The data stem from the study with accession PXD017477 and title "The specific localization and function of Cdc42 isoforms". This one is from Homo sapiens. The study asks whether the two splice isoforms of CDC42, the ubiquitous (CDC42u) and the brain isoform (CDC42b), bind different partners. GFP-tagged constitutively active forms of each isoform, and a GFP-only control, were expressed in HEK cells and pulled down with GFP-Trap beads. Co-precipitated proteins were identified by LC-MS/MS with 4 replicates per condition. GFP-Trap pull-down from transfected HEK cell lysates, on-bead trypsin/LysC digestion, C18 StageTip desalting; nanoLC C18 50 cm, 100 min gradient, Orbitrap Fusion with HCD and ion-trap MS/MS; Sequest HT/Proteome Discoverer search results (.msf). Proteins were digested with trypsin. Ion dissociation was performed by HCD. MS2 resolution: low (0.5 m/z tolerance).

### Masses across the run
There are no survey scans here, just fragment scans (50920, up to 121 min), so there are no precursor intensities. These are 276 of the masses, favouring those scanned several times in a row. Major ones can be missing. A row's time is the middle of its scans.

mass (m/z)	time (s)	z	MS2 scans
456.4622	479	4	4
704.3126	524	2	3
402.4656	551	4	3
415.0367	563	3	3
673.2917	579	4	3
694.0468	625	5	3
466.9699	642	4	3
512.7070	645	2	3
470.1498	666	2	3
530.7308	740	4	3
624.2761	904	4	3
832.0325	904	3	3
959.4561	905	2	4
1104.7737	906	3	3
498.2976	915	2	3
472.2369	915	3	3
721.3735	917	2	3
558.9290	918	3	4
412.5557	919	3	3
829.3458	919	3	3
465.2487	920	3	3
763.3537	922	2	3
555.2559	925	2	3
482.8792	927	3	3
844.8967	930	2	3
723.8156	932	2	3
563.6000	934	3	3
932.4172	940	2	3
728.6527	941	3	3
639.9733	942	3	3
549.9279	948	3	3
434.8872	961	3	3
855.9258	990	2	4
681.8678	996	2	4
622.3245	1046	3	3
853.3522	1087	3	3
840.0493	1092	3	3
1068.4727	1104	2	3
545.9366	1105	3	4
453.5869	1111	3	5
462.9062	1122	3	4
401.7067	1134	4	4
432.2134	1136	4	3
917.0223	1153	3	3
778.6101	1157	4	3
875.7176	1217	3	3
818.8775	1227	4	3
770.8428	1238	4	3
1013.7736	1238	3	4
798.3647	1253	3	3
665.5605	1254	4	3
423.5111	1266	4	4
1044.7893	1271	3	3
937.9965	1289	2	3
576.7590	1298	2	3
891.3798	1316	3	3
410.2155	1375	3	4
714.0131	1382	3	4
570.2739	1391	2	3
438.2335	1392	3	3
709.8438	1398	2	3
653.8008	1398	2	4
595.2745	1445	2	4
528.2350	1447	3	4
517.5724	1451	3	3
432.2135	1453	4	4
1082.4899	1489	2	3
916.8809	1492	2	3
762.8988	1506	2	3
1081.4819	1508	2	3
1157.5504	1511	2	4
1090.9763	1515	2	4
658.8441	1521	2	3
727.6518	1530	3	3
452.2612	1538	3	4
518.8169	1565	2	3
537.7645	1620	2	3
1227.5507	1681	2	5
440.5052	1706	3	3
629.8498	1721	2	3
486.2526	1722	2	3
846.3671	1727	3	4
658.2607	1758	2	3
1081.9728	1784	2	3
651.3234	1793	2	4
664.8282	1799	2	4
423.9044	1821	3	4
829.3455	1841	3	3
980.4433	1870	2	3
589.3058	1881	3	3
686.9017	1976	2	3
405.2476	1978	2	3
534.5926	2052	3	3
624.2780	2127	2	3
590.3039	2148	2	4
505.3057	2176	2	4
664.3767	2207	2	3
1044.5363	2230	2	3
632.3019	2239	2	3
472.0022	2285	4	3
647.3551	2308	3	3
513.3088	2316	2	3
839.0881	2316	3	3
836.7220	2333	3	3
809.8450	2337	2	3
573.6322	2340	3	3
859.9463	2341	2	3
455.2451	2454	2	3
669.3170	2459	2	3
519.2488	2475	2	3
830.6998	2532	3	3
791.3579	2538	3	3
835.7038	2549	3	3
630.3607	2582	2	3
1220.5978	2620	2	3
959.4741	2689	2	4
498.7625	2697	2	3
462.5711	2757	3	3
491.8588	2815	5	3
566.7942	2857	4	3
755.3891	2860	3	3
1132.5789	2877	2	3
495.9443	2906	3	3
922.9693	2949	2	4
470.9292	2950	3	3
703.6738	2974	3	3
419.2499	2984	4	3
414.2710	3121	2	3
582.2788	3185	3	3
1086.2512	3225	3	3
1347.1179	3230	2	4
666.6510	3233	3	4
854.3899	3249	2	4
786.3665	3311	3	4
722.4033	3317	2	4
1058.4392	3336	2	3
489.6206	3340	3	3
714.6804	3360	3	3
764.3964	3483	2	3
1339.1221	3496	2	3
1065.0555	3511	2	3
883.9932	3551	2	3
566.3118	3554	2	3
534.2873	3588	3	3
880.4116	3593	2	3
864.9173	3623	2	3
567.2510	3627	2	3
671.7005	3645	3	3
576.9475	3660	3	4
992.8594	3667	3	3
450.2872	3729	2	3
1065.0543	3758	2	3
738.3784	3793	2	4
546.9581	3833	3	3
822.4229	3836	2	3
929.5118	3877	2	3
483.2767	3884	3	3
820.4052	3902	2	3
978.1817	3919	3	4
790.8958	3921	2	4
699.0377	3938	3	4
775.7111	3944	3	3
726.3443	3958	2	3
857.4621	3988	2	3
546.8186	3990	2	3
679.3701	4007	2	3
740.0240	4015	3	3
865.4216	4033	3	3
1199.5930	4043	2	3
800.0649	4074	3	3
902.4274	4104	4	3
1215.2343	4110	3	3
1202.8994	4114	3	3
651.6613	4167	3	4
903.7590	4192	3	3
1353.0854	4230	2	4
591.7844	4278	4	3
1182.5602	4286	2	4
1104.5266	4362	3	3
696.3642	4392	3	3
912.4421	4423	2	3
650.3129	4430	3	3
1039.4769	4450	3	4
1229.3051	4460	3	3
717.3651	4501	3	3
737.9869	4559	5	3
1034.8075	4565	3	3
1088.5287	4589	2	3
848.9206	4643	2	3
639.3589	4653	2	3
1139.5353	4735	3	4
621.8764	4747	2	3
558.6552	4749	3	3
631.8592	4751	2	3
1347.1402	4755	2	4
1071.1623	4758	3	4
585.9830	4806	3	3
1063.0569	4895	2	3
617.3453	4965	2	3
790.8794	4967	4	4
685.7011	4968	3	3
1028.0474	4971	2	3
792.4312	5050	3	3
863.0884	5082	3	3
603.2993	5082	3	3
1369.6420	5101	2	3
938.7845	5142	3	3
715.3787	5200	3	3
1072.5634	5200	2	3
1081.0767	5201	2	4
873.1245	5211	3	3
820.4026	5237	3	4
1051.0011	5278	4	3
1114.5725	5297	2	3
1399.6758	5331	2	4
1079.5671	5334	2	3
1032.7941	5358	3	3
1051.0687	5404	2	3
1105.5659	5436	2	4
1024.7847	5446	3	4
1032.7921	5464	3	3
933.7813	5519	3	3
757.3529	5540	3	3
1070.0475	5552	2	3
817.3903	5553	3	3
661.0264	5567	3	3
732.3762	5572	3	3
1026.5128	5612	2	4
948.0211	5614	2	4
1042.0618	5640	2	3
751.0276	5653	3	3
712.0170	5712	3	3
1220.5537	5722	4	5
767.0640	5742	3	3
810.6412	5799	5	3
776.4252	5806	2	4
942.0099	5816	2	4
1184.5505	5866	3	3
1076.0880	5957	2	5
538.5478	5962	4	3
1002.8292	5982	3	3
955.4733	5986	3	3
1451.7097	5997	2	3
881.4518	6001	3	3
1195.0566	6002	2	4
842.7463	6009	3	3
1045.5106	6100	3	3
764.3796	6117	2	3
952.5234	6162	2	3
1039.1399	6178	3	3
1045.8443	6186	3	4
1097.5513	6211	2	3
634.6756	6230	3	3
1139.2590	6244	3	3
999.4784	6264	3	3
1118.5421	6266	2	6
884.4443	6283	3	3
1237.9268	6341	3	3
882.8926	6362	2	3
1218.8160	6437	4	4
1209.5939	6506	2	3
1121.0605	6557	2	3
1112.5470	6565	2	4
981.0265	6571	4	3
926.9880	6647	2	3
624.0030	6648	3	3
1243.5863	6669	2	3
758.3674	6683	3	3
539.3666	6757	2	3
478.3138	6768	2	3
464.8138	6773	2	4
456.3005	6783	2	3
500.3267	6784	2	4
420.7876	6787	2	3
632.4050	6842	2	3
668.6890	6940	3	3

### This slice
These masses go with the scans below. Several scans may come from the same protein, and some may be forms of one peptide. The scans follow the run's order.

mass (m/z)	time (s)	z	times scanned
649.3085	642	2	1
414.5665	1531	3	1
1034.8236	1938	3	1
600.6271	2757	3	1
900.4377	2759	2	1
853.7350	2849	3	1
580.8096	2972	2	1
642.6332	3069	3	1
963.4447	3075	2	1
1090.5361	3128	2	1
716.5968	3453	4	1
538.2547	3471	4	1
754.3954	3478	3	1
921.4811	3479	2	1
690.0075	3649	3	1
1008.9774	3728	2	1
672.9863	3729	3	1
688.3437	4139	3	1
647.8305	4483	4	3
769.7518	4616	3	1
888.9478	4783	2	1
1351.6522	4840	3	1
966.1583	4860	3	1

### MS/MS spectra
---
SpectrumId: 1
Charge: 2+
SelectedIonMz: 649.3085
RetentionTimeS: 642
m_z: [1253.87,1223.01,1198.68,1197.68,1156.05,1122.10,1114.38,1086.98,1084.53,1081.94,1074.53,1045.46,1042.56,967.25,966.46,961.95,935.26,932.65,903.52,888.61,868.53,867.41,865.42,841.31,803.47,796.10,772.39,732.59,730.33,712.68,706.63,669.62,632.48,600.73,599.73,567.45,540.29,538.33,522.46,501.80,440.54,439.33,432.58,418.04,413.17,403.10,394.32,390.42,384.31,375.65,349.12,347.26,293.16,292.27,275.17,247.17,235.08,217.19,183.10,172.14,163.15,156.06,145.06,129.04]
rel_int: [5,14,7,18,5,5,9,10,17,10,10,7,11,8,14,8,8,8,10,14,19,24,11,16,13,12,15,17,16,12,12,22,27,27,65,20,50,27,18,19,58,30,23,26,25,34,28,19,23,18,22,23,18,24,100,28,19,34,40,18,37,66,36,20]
Interpreted peaks: no assignments
Shortlist: not identified

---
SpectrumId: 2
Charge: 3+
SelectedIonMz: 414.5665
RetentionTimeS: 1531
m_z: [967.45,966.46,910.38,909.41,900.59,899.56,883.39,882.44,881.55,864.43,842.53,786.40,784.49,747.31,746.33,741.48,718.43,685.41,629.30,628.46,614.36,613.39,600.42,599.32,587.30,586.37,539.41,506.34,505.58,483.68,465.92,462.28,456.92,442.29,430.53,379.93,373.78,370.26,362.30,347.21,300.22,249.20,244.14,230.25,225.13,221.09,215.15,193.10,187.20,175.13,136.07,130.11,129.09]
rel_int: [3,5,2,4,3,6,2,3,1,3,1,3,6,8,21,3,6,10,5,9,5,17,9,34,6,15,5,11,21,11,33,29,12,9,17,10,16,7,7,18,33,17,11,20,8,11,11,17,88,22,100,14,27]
Interpreted peaks:
| m/z | ion |
|---|---|
| 175.13 | y1 |
| 187.20 | y3++ |
| 599.32 | y5 |
| 300.22 | y5++ |
| 966.46 | b8 |
| 244.14 | b4++ or y4++ |
| 600.42 | y5 13C |
| 967.45 | b8 13C |
Shortlist:
1. EEVERLLPTR (confidence 55%)
2. KEENIKDLPR (confidence 10%)
3. anything else (confidence 35%)
Different peptides fit this precursor.

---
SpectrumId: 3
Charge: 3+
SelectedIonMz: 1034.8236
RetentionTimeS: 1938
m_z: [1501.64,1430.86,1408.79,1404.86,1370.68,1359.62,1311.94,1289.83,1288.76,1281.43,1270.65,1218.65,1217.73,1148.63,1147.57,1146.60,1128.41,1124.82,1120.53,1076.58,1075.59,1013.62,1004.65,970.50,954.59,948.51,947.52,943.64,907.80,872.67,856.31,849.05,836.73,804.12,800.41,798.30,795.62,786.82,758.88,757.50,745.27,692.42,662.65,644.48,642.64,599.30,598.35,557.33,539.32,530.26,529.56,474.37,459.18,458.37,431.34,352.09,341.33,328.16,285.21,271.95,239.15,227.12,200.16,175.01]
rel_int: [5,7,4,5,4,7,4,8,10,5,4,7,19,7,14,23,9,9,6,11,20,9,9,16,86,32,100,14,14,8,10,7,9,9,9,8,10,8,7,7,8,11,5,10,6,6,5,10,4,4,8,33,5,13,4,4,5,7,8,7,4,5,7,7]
Interpreted peaks:
| m/z | ion |
|---|---|
| 458.37 | y4 |
| 947.52 | y9 |
| 474.37 | y9++ |
| 1075.59 | y10 |
| 1146.60 | y11 |
| 1217.73 | y12 |
| 1288.76 | y13 |
| 1359.62 | y14 |
| 1430.86 | y15 |
| 786.82 | y24+++ |
| 1408.79 | y28++ |
| 745.27 | b7 |
| 1501.64 | b14 |
| 836.73 | b16++ |
| 907.80 | b18++ |
| 1270.65 | y13-H2O |
| 599.30 | b6-H2O |
| 459.18 | y4 13C |
| 948.51 | y9 13C |
| 1076.58 | y10 13C |
| 1147.57 | y11 13C |
| 1218.65 | y12 13C |
| 1289.83 | y13 13C |
Shortlist:
1. GMPETTQPDKQCGQVAAAAAAQPPASHGPER via the M+1 peak (confidence 85%)
2. anything else (confidence 15%)

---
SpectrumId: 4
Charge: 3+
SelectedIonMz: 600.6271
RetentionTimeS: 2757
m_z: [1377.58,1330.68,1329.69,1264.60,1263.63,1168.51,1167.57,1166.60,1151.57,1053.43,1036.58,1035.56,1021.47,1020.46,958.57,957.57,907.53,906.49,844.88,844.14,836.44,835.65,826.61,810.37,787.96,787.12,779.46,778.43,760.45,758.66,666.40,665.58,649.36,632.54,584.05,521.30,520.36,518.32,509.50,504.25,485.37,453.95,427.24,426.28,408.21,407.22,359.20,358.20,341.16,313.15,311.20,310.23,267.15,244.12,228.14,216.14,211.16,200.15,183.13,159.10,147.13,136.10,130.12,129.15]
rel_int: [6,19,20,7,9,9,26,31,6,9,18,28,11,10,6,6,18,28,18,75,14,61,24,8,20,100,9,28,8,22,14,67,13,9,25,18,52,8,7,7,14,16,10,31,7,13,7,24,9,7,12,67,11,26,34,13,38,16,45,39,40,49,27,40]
Interpreted peaks:
| m/z | ion |
|---|---|
| 147.13 | y1 |
| 310.23 | y2 |
| 520.36 | y4 |
| 649.36 | y5 |
| 778.43 | y6 |
| 906.49 | y7 |
| 453.95 | y7++ |
| 1035.56 | y8 |
| 518.32 | y8++ |
| 1166.60 | y9 |
| 584.05 | y9++ |
| 1329.69 | y10 |
| 665.58 | y10++ |
| 758.66 | y11++ |
| 787.12 | y12++ |
| 844.14 | y13++ |
| 228.14 | b2 |
| 1151.57 | b9 |
| 1377.58 | b11 |
| 129.15 | y1-H2O |
| 760.45 | y6-H2O |
| 509.50 | y8-H2O++ |
| 211.16 | b2-NH3 |
| 267.15 | b3-H2O |
| 200.15 | a2 |
| 136.10 | Imm-Y |
| 159.10 | Imm-W |
| 521.30 | y4 13C |
| 779.46 | y6 13C |
| 907.53 | y7 13C |
| 1036.58 | y8 13C |
| 1167.57 | y9 13C |
| 1330.68 | y10 13C |
Shortlist:
1. LNGWYMEKEEPIYK (confidence 99%)

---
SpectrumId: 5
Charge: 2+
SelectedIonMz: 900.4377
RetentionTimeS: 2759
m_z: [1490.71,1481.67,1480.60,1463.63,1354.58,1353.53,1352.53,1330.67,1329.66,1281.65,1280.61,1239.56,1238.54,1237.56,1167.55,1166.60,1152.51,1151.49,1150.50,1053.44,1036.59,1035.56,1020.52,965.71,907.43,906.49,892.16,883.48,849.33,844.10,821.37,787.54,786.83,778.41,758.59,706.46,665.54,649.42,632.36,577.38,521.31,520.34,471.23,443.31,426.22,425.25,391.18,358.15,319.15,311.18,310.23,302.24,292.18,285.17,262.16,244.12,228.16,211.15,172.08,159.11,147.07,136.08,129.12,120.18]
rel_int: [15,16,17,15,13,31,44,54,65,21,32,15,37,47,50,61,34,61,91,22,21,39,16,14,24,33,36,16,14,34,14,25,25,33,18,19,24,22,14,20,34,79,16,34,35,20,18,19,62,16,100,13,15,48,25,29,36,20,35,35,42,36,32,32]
Same neutral mass as scan 4, in a different charge state and at about the same time. Recurring here: scan 4's y7, y8, y9, y10, y10++, y11++, y12++ and y13++.
Interpreted peaks:
| m/z | ion |
|---|---|
| 147.07 | y1 |
| 310.23 | y2 |
| 520.34 | y4 |
| 649.42 | y5 |
| 778.41 | y6 |
| 906.49 | y7 |
| 1035.56 | y8 |
| 1166.60 | y9 |
| 1329.66 | y10 |
| 665.54 | y10++ |
| 758.59 | y11++ |
| 786.83 | y12++ |
| 844.10 | y13++ |
| 228.16 | b2 |
| 285.17 | b3 |
| 471.23 | b4 |
| 1280.61 | b10 |
| 1490.71 | b12 |
| 129.12 | y1-H2O |
| 292.18 | y2-H2O |
| 632.36 | y5-NH3 |
| 211.15 | b2-NH3 |
| 136.08 | Imm-Y |
| 159.11 | Imm-W |
| 521.31 | y4 13C |
| 907.43 | y7 13C |
| 1036.59 | y8 13C |
| 1167.55 | y9 13C |
| 1281.65 | b10 13C |
| 1330.67 | y10 13C |
Shortlist:
1. LNGWYMEKEEPIYK (confidence 99%)

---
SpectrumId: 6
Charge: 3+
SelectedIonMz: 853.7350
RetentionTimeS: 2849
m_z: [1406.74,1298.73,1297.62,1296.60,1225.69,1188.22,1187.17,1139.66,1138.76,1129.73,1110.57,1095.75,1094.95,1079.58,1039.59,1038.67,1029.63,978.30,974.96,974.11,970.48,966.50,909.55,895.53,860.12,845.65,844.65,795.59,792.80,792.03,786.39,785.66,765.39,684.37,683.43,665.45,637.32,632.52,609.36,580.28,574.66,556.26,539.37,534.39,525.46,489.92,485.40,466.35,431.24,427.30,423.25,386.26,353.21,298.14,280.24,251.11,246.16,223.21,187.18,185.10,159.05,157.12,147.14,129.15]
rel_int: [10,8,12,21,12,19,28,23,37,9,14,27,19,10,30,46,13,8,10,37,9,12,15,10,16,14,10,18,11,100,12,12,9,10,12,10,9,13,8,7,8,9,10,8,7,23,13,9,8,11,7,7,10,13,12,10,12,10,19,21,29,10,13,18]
Interpreted peaks:
| m/z | ion |
|---|---|
| 147.14 | y1 |
| 534.39 | y5 |
| 665.45 | y6 |
| 895.53 | y8 |
| 966.50 | y9 |
| 1110.57 | y11 |
| 1225.69 | y12 |
| 1296.60 | y13 |
| 795.59 | y16++ |
| 860.12 | y17++ |
| 909.55 | y18++ |
| 974.11 | y19++ |
| 1038.67 | y20++ |
| 1094.95 | y21++ |
| 1138.76 | y22++ |
| 1187.17 | y23++ |
| 792.03 | y23+++ |
| 187.18 | b2 |
| 970.48 | b9 |
| 632.52 | b12++ |
| 129.15 | y1-H2O |
| 1029.63 | y20-H2O++ |
| 1129.73 | y22-H2O++ |
| 353.21 | b4-H2O |
| 159.05 | a2 |
| 466.35 | b5-H2O or y14+++ |
| 1297.62 | y13 13C |
Shortlist:
1. DAPSLEEVEGHVADGSATEMGTTKK (confidence 99%)

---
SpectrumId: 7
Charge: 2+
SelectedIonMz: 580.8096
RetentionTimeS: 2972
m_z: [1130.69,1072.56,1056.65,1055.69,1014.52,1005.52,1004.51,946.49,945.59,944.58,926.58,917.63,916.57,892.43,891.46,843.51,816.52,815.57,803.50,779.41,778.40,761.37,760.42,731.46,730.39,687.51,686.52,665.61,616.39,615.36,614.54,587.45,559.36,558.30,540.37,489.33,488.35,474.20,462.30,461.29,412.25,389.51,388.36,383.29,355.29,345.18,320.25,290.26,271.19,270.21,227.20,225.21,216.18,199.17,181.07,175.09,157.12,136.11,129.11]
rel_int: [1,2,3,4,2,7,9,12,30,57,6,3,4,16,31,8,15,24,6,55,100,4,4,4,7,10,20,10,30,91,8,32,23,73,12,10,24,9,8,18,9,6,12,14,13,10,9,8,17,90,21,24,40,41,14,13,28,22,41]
Interpreted peaks:
| m/z | ion |
|---|---|
| 461.29 | y5 |
| 558.30 | y6 |
| 615.36 | y7 |
| 778.40 | y8 |
| 891.46 | y9 |
| 1004.51 | y10 |
| 157.12 | b2 |
| 270.21 | b3 |
| 383.29 | b4 |
| 1014.52 | b11 |
| 290.26 | y3-NH3 |
| 760.42 | y8-H2O |
| 129.11 | a2 |
| 355.29 | a4 |
| 136.11 | Imm-Y |
| 559.36 | y6 13C |
| 616.39 | y7 13C |
| 779.41 | y8 13C |
| 892.43 | y9 13C |
| 1005.52 | y10 13C |
Shortlist:
1. GVLLYGPPGCGK (confidence 90%)

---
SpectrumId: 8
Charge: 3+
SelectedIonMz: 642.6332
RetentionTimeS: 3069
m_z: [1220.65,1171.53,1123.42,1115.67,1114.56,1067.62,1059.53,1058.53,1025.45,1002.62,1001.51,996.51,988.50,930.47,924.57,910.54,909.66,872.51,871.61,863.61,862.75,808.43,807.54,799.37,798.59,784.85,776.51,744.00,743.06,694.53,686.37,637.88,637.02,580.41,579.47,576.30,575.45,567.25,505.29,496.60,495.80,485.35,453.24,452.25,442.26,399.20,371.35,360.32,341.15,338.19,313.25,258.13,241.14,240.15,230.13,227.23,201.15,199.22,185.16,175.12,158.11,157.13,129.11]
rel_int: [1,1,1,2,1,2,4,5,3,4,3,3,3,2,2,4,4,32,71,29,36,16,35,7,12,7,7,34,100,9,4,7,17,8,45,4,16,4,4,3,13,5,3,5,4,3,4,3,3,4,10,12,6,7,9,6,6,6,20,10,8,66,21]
Interpreted peaks:
| m/z | ion |
|---|---|
| 175.12 | y1 |
| 505.29 | y4 |
| 930.47 | y7 |
| 579.47 | y9++ |
| 694.53 | y11++ |
| 743.06 | y12++ |
| 495.80 | y12+++ |
| 807.54 | y13++ |
| 871.61 | y14++ |
| 185.16 | b2 |
| 313.25 | b3 |
| 442.26 | b4 |
| 996.51 | b9 |
| 798.59 | y13-H2O++ |
| 575.45 | y14-H2O+++ |
| 157.13 | a2 or y1-H2O |
Shortlist:
1. AIQEPDDARDYFQMAR (confidence 99%)

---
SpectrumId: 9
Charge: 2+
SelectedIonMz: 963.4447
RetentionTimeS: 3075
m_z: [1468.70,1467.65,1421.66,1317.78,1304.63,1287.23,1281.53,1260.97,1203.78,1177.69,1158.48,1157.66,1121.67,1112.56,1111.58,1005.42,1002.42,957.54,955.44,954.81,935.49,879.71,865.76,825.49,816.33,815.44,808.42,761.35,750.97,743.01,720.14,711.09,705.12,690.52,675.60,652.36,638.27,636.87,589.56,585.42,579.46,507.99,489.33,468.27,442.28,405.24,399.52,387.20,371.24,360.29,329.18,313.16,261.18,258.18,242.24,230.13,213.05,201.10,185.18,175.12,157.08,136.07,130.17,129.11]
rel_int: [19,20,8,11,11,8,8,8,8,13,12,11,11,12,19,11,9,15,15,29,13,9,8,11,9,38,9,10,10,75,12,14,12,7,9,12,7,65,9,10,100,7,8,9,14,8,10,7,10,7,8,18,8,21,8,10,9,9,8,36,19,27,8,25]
The same neutral mass as scan 8, at another charge and at about the same time. Shared peaks include scan 8's b2, b3, b4, y1, y9++ and y12++.
Interpreted peaks:
| m/z | ion |
|---|---|
| 175.12 | y1 |
| 652.36 | y5 |
| 815.44 | y6 |
| 1157.66 | y9 |
| 579.46 | y9++ |
| 636.87 | y10++ |
| 743.01 | y12++ |
| 185.18 | b2 |
| 313.16 | b3 |
| 442.28 | b4 |
| 1111.58 | b10 |
| 1421.66 | b12 |
| 360.29 | y3-NH3 |
| 1467.65 | y12-NH3 |
| 157.08 | a2 or y1-H2O |
| 954.81 | p-H2O++ |
| 136.07 | Imm-Y |
| 816.33 | y6 13C |
| 1112.56 | b10 13C |
| 1468.70 | y12-NH3 13C |
Shortlist:
1. AIQEPDDARDYFQMAR (confidence 99%)

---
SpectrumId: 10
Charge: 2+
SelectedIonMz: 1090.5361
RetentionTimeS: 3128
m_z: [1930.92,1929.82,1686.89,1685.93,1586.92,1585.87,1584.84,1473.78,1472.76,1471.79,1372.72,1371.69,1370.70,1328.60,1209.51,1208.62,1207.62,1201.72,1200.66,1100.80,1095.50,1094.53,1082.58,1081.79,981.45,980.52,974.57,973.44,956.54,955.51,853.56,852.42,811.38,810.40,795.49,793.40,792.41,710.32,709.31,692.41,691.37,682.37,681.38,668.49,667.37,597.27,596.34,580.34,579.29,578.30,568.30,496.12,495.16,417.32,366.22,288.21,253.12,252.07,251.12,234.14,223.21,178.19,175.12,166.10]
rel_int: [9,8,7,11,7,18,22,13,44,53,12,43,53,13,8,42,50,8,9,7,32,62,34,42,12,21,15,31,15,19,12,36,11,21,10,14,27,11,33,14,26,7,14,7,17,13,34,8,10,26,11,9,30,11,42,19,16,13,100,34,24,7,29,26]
Interpreted peaks:
| m/z | ion |
|---|---|
| 175.12 | y1 |
| 288.21 | y2 |
| 417.32 | y3 |
| 580.34 | y4 |
| 667.37 | y5 |
| 795.49 | y6 |
| 852.42 | y7 |
| 980.52 | y8 |
| 1094.53 | y9 |
| 1207.62 | y10 |
| 1370.70 | y11 |
| 1471.79 | y12 |
| 1584.84 | y13 |
| 1685.93 | y14 |
| 1929.82 | y16 |
| 251.12 | b2 |
| 366.22 | b3 |
| 495.16 | b4 |
| 596.34 | b5 |
| 709.31 | b6 |
| 810.40 | b7 |
| 973.44 | b8 |
| 1200.66 | b10 |
| 1328.60 | b11 |
| 578.30 | b5-H2O |
| 691.37 | b6-H2O |
| 792.41 | b7-H2O |
| 955.51 | b8-H2O |
| 223.21 | a2 |
| 568.30 | a5 |
| 681.38 | a6 |
| 1081.79 | p-H2O++ |
| 496.12 | b4 13C |
| 579.29 | b5-H2O 13C |
| 597.27 | b5 13C |
| 668.49 | y5 13C |
| 692.41 | b6-H2O 13C |
| 710.32 | b6 13C |
| 793.40 | b7-H2O 13C |
| 811.38 | b7 13C |
| 853.56 | y7 13C |
| 974.57 | b8 13C |
| 981.45 | y8 13C |
| 1095.50 | y9 13C |
| 1201.72 | b10 13C |
| 1208.62 | y10 13C |
| 1371.69 | y11 13C |
| 1472.76 | y12 13C |
| 1585.87 | y13 13C |
| 1686.89 | y14 13C |
| 1930.92 | y16 13C |
Shortlist:
1. LHDETLTYLNQGQSYEIR (confidence 99%)

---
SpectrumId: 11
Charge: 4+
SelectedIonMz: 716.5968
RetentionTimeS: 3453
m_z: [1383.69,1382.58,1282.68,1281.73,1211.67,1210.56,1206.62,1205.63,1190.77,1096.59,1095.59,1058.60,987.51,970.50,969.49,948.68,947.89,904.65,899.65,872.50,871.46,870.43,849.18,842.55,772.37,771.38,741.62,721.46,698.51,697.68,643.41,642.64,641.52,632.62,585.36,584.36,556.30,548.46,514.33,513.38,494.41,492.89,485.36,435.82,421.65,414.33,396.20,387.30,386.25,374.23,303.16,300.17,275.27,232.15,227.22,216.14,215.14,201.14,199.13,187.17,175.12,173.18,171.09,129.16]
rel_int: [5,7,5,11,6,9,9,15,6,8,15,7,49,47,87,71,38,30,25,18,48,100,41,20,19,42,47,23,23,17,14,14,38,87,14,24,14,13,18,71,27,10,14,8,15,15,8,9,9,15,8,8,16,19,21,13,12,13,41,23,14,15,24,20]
Interpreted peaks:
| m/z | ion |
|---|---|
| 175.12 | y1 |
| 232.15 | y2 |
| 173.18 | y3++ |
| 513.38 | y5 |
| 584.36 | y6 |
| 721.46 | y7 |
| 1095.59 | y10 |
| 548.46 | y10++ |
| 1210.56 | y11 |
| 1281.73 | y12 |
| 641.52 | y12++ |
| 741.62 | y14++ |
| 849.18 | y16++ |
| 899.65 | y17++ |
| 947.89 | y18++ |
| 632.62 | y18+++ |
| 556.30 | b5 |
| 643.41 | b6 |
| 771.38 | b8 |
| 386.25 | b8++ |
| 870.43 | b9 |
| 435.82 | b9++ |
| 969.49 | b10 |
| 485.36 | b10++ |
| 1382.58 | b14 |
| 215.14 | y2-NH3 |
| 514.33 | y5 13C |
| 772.37 | b8 13C |
| 871.46 | b9 13C |
| 970.50 | b10 13C |
| 1096.59 | y10 13C |
| 1211.67 | y11 13C |
| 1282.68 | y12 13C |
| 1383.69 | b14 13C |
Shortlist:
1. MCLAHSAGVVPTSQSLADMQDHAPAIGR (confidence 90%)

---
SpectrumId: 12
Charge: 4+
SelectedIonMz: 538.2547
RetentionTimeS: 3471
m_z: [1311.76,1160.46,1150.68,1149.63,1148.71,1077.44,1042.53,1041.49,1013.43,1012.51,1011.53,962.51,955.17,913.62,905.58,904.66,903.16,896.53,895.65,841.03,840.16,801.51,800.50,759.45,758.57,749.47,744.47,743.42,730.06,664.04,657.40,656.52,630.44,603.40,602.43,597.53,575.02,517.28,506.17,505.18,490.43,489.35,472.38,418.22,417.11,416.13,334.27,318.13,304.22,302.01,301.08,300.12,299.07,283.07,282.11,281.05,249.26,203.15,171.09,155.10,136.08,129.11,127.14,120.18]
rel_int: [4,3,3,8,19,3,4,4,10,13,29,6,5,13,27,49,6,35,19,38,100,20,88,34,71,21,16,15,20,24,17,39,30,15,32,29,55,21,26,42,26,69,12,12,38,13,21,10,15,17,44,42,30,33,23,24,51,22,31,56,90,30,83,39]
Interpreted peaks:
| m/z | ion |
|---|---|
| 304.22 | y2 |
| 489.35 | y4 |
| 602.43 | y5 |
| 749.47 | y6 |
| 896.53 | y7 |
| 1011.53 | y8 |
| 1148.71 | y9 |
| 575.02 | y9++ |
| 1311.76 | y10 |
| 656.52 | y10++ |
| 730.06 | y11++ |
| 758.57 | y12++ |
| 840.16 | y13++ |
| 904.66 | y14++ |
| 955.17 | y15++ |
| 155.10 | b2 |
| 318.13 | b6++ |
| 895.65 | y14-H2O++ |
| 127.14 | a2 |
| 472.38 | b5 or y4-NH3 |
| 120.18 | Imm-F |
| 136.08 | Imm-Y |
| 490.43 | y4 13C |
| 603.40 | y5 13C |
| 1012.51 | y8 13C |
| 1149.63 | y9 13C |
Shortlist:
1. GPSTEYGFYHDFFLGKER (confidence 99%)

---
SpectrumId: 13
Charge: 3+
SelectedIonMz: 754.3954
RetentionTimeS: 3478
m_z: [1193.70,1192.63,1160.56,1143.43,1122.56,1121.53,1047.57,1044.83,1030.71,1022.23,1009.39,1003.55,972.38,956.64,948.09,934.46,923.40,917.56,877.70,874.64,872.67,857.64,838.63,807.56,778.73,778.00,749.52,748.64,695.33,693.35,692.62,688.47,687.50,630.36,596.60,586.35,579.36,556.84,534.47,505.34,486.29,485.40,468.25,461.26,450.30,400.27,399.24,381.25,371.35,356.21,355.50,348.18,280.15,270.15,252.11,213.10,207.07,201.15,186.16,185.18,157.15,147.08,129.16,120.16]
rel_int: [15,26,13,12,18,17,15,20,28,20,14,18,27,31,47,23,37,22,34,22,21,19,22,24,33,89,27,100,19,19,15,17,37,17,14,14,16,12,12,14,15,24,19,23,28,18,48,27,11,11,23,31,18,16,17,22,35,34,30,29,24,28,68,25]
Interpreted peaks:
| m/z | ion |
|---|---|
| 147.08 | y1 |
| 505.34 | y5 |
| 749.52 | y7 |
| 877.70 | y8 |
| 1121.53 | y10 |
| 1192.63 | y11 |
| 838.63 | y16++ |
| 201.15 | b2 |
| 586.35 | b6 |
| 129.16 | y1-H2O |
| 1022.23 | y20-H2O++ |
| 748.64 | p-H2O+++ |
| 1193.70 | y11 13C |
Shortlist:
1. EAGKEAALAEVADEKMLSGLTK (confidence 90%)

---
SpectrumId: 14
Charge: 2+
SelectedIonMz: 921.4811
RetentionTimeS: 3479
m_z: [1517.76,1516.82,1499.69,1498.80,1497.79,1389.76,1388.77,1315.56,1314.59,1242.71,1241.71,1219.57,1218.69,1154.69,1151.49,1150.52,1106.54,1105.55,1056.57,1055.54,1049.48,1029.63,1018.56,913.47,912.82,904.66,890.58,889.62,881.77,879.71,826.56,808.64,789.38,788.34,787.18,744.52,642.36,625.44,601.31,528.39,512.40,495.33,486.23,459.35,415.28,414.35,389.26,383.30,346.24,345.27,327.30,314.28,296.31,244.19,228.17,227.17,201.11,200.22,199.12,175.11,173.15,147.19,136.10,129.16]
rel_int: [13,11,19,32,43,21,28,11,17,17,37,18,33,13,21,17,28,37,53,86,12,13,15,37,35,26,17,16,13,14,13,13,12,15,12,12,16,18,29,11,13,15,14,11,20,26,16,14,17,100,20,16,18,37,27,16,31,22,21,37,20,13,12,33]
Interpreted peaks:
| m/z | ion |
|---|---|
| 175.11 | y1 |
| 345.27 | y3 |
| 788.34 | y8 |
| 1029.63 | y10 |
| 1241.71 | y12 |
| 486.23 | b4 |
| 601.31 | b5 |
| 1497.79 | b14 |
| 327.30 | y3-H2O |
| 912.82 | p-H2O++ |
| 1242.71 | y12 13C |
| 1498.80 | b14 13C |
Shortlist:
1. LTRDDVIQICGPADGIR (confidence 90%)

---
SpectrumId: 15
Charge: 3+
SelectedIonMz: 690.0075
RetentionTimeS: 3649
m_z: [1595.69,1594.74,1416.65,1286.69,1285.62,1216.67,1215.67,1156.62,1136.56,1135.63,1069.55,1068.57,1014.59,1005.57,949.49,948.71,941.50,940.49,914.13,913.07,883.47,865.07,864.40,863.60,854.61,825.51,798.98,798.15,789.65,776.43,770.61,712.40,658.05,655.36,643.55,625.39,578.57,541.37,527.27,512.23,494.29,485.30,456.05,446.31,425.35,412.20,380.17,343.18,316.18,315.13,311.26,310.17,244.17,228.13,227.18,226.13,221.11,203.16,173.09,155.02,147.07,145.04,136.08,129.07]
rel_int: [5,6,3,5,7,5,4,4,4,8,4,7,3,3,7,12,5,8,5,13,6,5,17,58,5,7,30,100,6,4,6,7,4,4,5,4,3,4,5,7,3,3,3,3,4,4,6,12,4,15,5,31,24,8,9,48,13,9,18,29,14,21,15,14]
Interpreted peaks: no assignments
Shortlist: none found

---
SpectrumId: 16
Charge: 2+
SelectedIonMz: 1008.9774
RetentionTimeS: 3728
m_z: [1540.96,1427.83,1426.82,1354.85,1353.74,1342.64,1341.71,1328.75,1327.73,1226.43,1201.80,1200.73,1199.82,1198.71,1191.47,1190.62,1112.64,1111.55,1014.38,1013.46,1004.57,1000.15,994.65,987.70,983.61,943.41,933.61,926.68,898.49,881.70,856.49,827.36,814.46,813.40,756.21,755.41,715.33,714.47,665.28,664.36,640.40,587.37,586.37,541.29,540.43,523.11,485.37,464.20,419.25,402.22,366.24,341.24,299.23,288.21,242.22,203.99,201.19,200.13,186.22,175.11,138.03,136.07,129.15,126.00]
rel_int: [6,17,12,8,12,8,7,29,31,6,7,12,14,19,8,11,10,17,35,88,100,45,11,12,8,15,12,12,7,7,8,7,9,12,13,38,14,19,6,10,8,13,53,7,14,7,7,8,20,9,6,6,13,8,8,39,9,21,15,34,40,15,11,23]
Interpreted peaks:
| m/z | ion |
|---|---|
| 288.21 | y2 |
| 419.25 | y3 |
| 933.61 | y8 |
| 1004.57 | y9 |
| 1190.62 | y11 |
| 1353.74 | y12 |
| 755.41 | y13++ |
| 664.36 | b6 |
| 827.36 | b7 |
| 898.49 | b8 |
| 1013.46 | b9 |
| 1341.71 | b13 |
| 402.22 | y3-NH3 |
| 175.11 | y1 or b2 |
| 1000.15 | p-H2O++ |
| 136.07 | Imm-Y |
| 1014.38 | b9 13C |
| 1191.47 | y11 13C |
| 1354.85 | y12 13C |
Shortlist:
1. SSAFDRYADAGTVQEMLR (confidence 99%)

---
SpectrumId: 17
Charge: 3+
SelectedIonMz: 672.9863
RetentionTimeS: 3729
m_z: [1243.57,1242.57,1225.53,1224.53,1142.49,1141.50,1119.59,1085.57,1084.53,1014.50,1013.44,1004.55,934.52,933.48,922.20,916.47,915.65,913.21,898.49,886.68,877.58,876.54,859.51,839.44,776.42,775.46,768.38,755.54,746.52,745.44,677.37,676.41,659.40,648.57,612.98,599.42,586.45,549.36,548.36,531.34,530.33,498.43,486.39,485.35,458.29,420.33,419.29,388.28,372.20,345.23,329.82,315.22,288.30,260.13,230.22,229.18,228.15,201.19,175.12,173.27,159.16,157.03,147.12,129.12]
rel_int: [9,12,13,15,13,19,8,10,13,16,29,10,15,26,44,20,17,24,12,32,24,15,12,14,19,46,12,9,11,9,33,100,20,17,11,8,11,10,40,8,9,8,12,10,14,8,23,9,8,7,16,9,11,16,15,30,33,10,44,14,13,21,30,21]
Same neutral mass as scan 16, at another charge and at about the same time. The peaks in common include scan 16's b8, b9, y2, y3, y8, y9 and y13++.
Interpreted peaks:
| m/z | ion |
|---|---|
| 288.30 | y2 |
| 419.29 | y3 |
| 548.36 | y4 |
| 676.41 | y5 |
| 775.46 | y6 |
| 388.28 | y6++ |
| 876.54 | y7 |
| 933.48 | y8 |
| 1004.55 | y9 |
| 1119.59 | y10 |
| 755.54 | y13++ |
| 886.68 | y15++ |
| 898.49 | b8 |
| 1013.44 | b9 |
| 1084.53 | b10 |
| 1141.50 | b11 |
| 1242.57 | b12 |
| 530.33 | y4-H2O |
| 659.40 | y5-NH3 |
| 859.51 | y7-NH3 |
| 916.47 | y8-NH3 |
| 746.52 | y13-H2O++ |
| 877.58 | y15-H2O++ |
| 228.15 | b3-H2O |
| 1224.53 | b12-H2O |
| 612.98 | b12-H2O++ |
| 147.12 | a2 |
| 175.12 | y1 or b2 |
| 922.20 | y16++ or b17++ |
| 420.33 | y3 13C |
| 549.36 | y4 13C |
| 776.42 | y6 13C |
| 934.52 | y8 13C |
| 1014.50 | b9 13C |
| 1085.57 | b10 13C |
| 1142.49 | b11 13C |
| 1225.53 | b12-H2O 13C |
| 1243.57 | b12 13C |
Shortlist:
1. SSAFDRYADAGTVQEMLR (confidence 99%)

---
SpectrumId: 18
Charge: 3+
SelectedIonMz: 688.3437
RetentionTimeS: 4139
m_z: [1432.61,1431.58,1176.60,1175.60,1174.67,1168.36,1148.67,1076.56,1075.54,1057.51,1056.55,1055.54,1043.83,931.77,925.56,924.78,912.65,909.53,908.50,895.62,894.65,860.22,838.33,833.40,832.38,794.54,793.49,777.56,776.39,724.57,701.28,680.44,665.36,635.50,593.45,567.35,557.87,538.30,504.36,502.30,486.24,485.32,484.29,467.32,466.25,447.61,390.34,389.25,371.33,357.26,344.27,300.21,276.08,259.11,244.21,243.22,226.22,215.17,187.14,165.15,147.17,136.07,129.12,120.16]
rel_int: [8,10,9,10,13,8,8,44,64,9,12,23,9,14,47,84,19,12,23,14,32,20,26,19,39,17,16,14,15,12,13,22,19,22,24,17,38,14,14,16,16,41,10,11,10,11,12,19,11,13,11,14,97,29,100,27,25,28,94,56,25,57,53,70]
Interpreted peaks:
| m/z | ion |
|---|---|
| 147.17 | y1 |
| 244.21 | y2 |
| 357.26 | y3 |
| 504.36 | y4 |
| 1075.54 | y9 |
| 538.30 | y9++ |
| 1174.67 | y10 |
| 680.44 | y12++ |
| 794.54 | y14++ |
| 838.33 | y15++ |
| 894.65 | y16++ |
| 276.08 | b2 |
| 389.25 | b3 |
| 129.12 | y1-H2O |
| 226.22 | y2-H2O |
| 259.11 | b2-NH3 |
| 371.33 | b3-H2O |
| 120.16 | Imm-F |
| 1076.56 | y9 13C |
| 1175.60 | y10 13C |
Shortlist:
1. FQISNNGQVPCHFSFIPK (confidence 90%)

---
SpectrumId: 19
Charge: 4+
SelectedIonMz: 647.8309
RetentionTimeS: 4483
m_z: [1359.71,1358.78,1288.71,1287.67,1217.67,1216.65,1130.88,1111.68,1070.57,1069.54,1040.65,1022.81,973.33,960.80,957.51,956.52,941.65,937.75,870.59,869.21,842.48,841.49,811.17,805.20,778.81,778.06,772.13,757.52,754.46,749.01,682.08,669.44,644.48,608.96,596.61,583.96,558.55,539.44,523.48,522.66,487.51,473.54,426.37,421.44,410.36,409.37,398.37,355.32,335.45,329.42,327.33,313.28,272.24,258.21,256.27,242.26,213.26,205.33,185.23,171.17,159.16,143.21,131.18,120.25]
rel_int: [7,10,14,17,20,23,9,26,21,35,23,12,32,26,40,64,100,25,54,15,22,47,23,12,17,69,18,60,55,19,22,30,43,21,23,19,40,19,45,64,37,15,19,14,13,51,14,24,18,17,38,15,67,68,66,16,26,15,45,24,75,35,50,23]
Interpreted peaks: no assignments
Shortlist: none found

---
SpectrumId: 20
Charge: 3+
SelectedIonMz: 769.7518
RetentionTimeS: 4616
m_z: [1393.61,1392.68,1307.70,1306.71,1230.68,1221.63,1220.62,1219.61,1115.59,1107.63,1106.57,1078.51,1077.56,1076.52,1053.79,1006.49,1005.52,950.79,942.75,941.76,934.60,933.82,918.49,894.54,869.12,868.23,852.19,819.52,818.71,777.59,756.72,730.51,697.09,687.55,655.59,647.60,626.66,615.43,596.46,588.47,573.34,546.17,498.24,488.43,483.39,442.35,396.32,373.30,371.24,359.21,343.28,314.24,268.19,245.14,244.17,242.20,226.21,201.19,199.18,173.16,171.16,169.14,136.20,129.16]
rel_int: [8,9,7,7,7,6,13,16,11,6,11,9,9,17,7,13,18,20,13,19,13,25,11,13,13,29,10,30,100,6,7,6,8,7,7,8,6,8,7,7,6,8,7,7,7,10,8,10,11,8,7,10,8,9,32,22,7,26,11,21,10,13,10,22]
Interpreted peaks:
| m/z | ion |
|---|---|
| 244.17 | y2 |
| 343.28 | y3 |
| 1053.79 | y9 |
| 818.71 | y15++ |
| 546.17 | y15+++ |
| 868.23 | y16++ |
| 933.82 | y17++ |
| 201.19 | b2 |
| 314.24 | b3 |
| 442.35 | b4 |
| 573.34 | b5 |
| 129.16 | y1-H2O |
| 226.21 | y2-H2O |
| 173.16 | a2 |
Shortlist:
1. SLLQMVPLDEGASERPLQVPK (confidence 99%)

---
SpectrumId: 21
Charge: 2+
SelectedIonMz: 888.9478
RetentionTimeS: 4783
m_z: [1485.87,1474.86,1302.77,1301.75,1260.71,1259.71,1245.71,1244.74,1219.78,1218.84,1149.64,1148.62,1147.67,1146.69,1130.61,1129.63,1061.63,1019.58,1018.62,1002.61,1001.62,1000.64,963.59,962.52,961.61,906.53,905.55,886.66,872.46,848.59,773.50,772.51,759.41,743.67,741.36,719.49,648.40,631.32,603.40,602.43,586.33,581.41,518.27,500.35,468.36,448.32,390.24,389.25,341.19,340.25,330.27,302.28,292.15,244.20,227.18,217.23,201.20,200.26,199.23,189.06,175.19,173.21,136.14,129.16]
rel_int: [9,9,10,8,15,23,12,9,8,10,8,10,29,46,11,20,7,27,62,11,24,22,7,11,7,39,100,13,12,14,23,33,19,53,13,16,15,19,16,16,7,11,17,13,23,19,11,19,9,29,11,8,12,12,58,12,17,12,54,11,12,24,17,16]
Interpreted peaks:
| m/z | ion |
|---|---|
| 448.32 | y4 |
| 648.40 | y6 |
| 719.49 | y7 |
| 848.59 | y8 |
| 905.55 | y9 |
| 1018.62 | y10 |
| 1146.69 | y11 |
| 1259.71 | y12 |
| 1485.87 | y14 |
| 743.67 | y14++ |
| 189.06 | b2 |
| 292.15 | b3 |
| 389.25 | b4 |
| 518.27 | b5 |
| 631.32 | b6 |
| 759.41 | b7 |
| 872.46 | b8 |
| 129.16 | y1-H2O |
| 330.27 | y3-NH3 |
| 1000.64 | y10-H2O |
| 1001.62 | y10-NH3 |
| 741.36 | b7-H2O |
| 1301.75 | a13 |
| 1129.63 | b11 or y11-NH3 |
| 906.53 | y9 13C |
| 1002.61 | y10-NH3 13C |
| 1019.58 | y10 13C |
| 1147.67 | y11 13C |
| 1260.71 | y12 13C |
Shortlist:
1. MGCPELQIGEASITSLK (confidence 90%)

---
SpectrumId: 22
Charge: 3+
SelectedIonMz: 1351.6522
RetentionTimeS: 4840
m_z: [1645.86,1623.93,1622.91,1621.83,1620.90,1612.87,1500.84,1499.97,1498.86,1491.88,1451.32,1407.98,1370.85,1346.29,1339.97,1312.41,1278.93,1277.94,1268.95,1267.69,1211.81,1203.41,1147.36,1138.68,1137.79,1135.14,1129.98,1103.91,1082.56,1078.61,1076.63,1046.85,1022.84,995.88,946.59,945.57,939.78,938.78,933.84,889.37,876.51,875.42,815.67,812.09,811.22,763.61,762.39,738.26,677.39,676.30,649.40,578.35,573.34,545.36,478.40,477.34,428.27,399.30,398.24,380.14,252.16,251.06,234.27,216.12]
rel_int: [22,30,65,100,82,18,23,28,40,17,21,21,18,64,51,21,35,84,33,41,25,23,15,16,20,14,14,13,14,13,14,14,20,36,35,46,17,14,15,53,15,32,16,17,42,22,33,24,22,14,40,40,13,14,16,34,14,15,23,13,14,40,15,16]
Interpreted peaks:
| m/z | ion |
|---|---|
| 477.34 | y5 |
| 578.35 | y6 |
| 649.40 | y7 |
| 762.39 | y8 |
| 875.42 | y9 |
| 1498.86 | y14 |
| 1612.87 | y15 |
| 1203.41 | y22++ |
| 1267.69 | b12 |
| 889.37 | b17++ |
| 995.88 | b19++ |
| 1103.91 | b21++ |
| 1147.36 | b22++ |
| 1277.94 | b24++ |
| 1407.98 | b26++ |
| 1645.86 | b30++ |
| 938.78 | b18++ or b26+++ |
| 1211.81 | b23-H2O++ or b34+++ |
| 876.51 | y9 13C |
| 1499.97 | y14 13C |
Shortlist:
1. SNTTSKPSHLVDAHTAEVNCLSFNPYSEFILATGSADK via the M+1 peak (confidence 80%)
2. anything else (confidence 20%)

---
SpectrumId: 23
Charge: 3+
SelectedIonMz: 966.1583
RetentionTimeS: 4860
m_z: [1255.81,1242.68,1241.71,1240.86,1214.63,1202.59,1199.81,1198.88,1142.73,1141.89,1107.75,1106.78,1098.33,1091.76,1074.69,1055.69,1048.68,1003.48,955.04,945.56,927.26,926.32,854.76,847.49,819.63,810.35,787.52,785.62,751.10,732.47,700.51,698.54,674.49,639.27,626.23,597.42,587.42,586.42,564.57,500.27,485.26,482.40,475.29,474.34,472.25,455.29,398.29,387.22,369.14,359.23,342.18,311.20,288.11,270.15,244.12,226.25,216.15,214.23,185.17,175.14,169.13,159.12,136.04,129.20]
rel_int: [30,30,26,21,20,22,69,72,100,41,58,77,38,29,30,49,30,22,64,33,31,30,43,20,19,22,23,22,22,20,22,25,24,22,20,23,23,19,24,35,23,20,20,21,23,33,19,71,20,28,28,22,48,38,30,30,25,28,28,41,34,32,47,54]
Interpreted peaks:
| m/z | ion |
|---|---|
| 175.14 | y1 |
| 474.34 | y4 |
| 587.42 | y5 |
| 700.51 | y6 |
| 787.52 | y7 |
| 1003.48 | y9 |
| 1241.71 | y11 |
| 785.62 | y14++ |
| 926.32 | y17++ |
| 1106.78 | y21++ |
| 1141.89 | y22++ |
| 1198.88 | y23++ |
| 159.12 | b2 |
| 288.11 | b3 |
| 387.22 | b4 |
| 500.27 | b5 |
| 270.15 | b3-H2O |
| 369.14 | b4-H2O |
| 1202.59 | b24-H2O++ |
| 359.23 | a4 |
| 472.25 | a5 |
Shortlist:
1. GTEVILACNSGPALNDVTHSESLIVAER via the M+1 peak (confidence 80%)
2. GTEVILACNSGPALN[+0.9840]DVTHSESLIVAER (confidence 5%)
3. anything else (confidence 15%)
Deamidation and a 13C precursor both add about 1 Da.

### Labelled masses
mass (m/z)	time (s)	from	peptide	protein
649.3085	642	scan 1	not assigned	-
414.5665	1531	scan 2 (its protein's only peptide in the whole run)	EEVERLLPTR (uncertain)	CASP10, if the peptide is right (rests on one peptide)
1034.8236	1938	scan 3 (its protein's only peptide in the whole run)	GMPETTQPDKQCGQVAAAAAAQPPASHGPER via the M+1 peak	BAG3 (rests on one peptide)
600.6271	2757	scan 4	LNGWYMEKEEPIYK	ECPAS
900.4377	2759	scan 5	LNGWYMEKEEPIYK	ECPAS
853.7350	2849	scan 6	DAPSLEEVEGHVADGSATEMGTTKK	NCAPH
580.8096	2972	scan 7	GVLLYGPPGCGK	ATAD1
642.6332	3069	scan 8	AIQEPDDARDYFQMAR	TTK
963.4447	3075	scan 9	AIQEPDDARDYFQMAR	TTK
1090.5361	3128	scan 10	LHDETLTYLNQGQSYEIR	TFCP2 (or a close relative)
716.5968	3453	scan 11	MCLAHSAGVVPTSQSLADMQDHAPAIGR	ECPAS
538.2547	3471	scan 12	GPSTEYGFYHDFFLGKER	TARS2
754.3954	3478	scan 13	EAGKEAALAEVADEKMLSGLTK	NCAPH
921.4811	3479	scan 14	LTRDDVIQICGPADGIR	TFCP2
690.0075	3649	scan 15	not assigned	-
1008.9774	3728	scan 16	SSAFDRYADAGTVQEMLR	COG1
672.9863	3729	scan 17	SSAFDRYADAGTVQEMLR	COG1
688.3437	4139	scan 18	FQISNNGQVPCHFSFIPK	OCRL
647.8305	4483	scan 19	not assigned	-
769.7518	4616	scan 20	SLLQMVPLDEGASERPLQVPK	OCRL
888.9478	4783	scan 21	MGCPELQIGEASITSLK	TMEM209
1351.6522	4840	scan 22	SNTTSKPSHLVDAHTAEVNCLSFNPYSEFILATGSADK via the M+1 peak (uncertain)	RBBP7, if the peptide is right
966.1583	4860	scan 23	GTEVILACNSGPALNDVTHSESLIVAER via the M+1 peak (uncertain)	PANK4

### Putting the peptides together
- Scans 4, 5 and 11: 2 peptides of Proteasome adapter and scaffold protein ECM29 (ECPAS, Q5VYK3). These scans cover residues 601-628 and 1443-1456 of its 1845 residues.
- Scans 6 and 13: 2 peptides of Condensin complex subunit 2 (NCAPH, Q15003). These scans cover residues 186-210 and 671-692 of its 741 residues.
- Scans 10 and 14: 2 peptides of Alpha-globin transcription factor CP2 (TFCP2, Q12800). These scans cover residues 81-98 and 360-376 of its 502 residues. 1 of the peptides could also come from a close relative.
- Scans 18 and 20: 2 peptides of Inositol polyphosphate 5-phosphatase OCRL (OCRL, Q01968). These scans cover residues 587-604 and 716-736 of its 901 residues.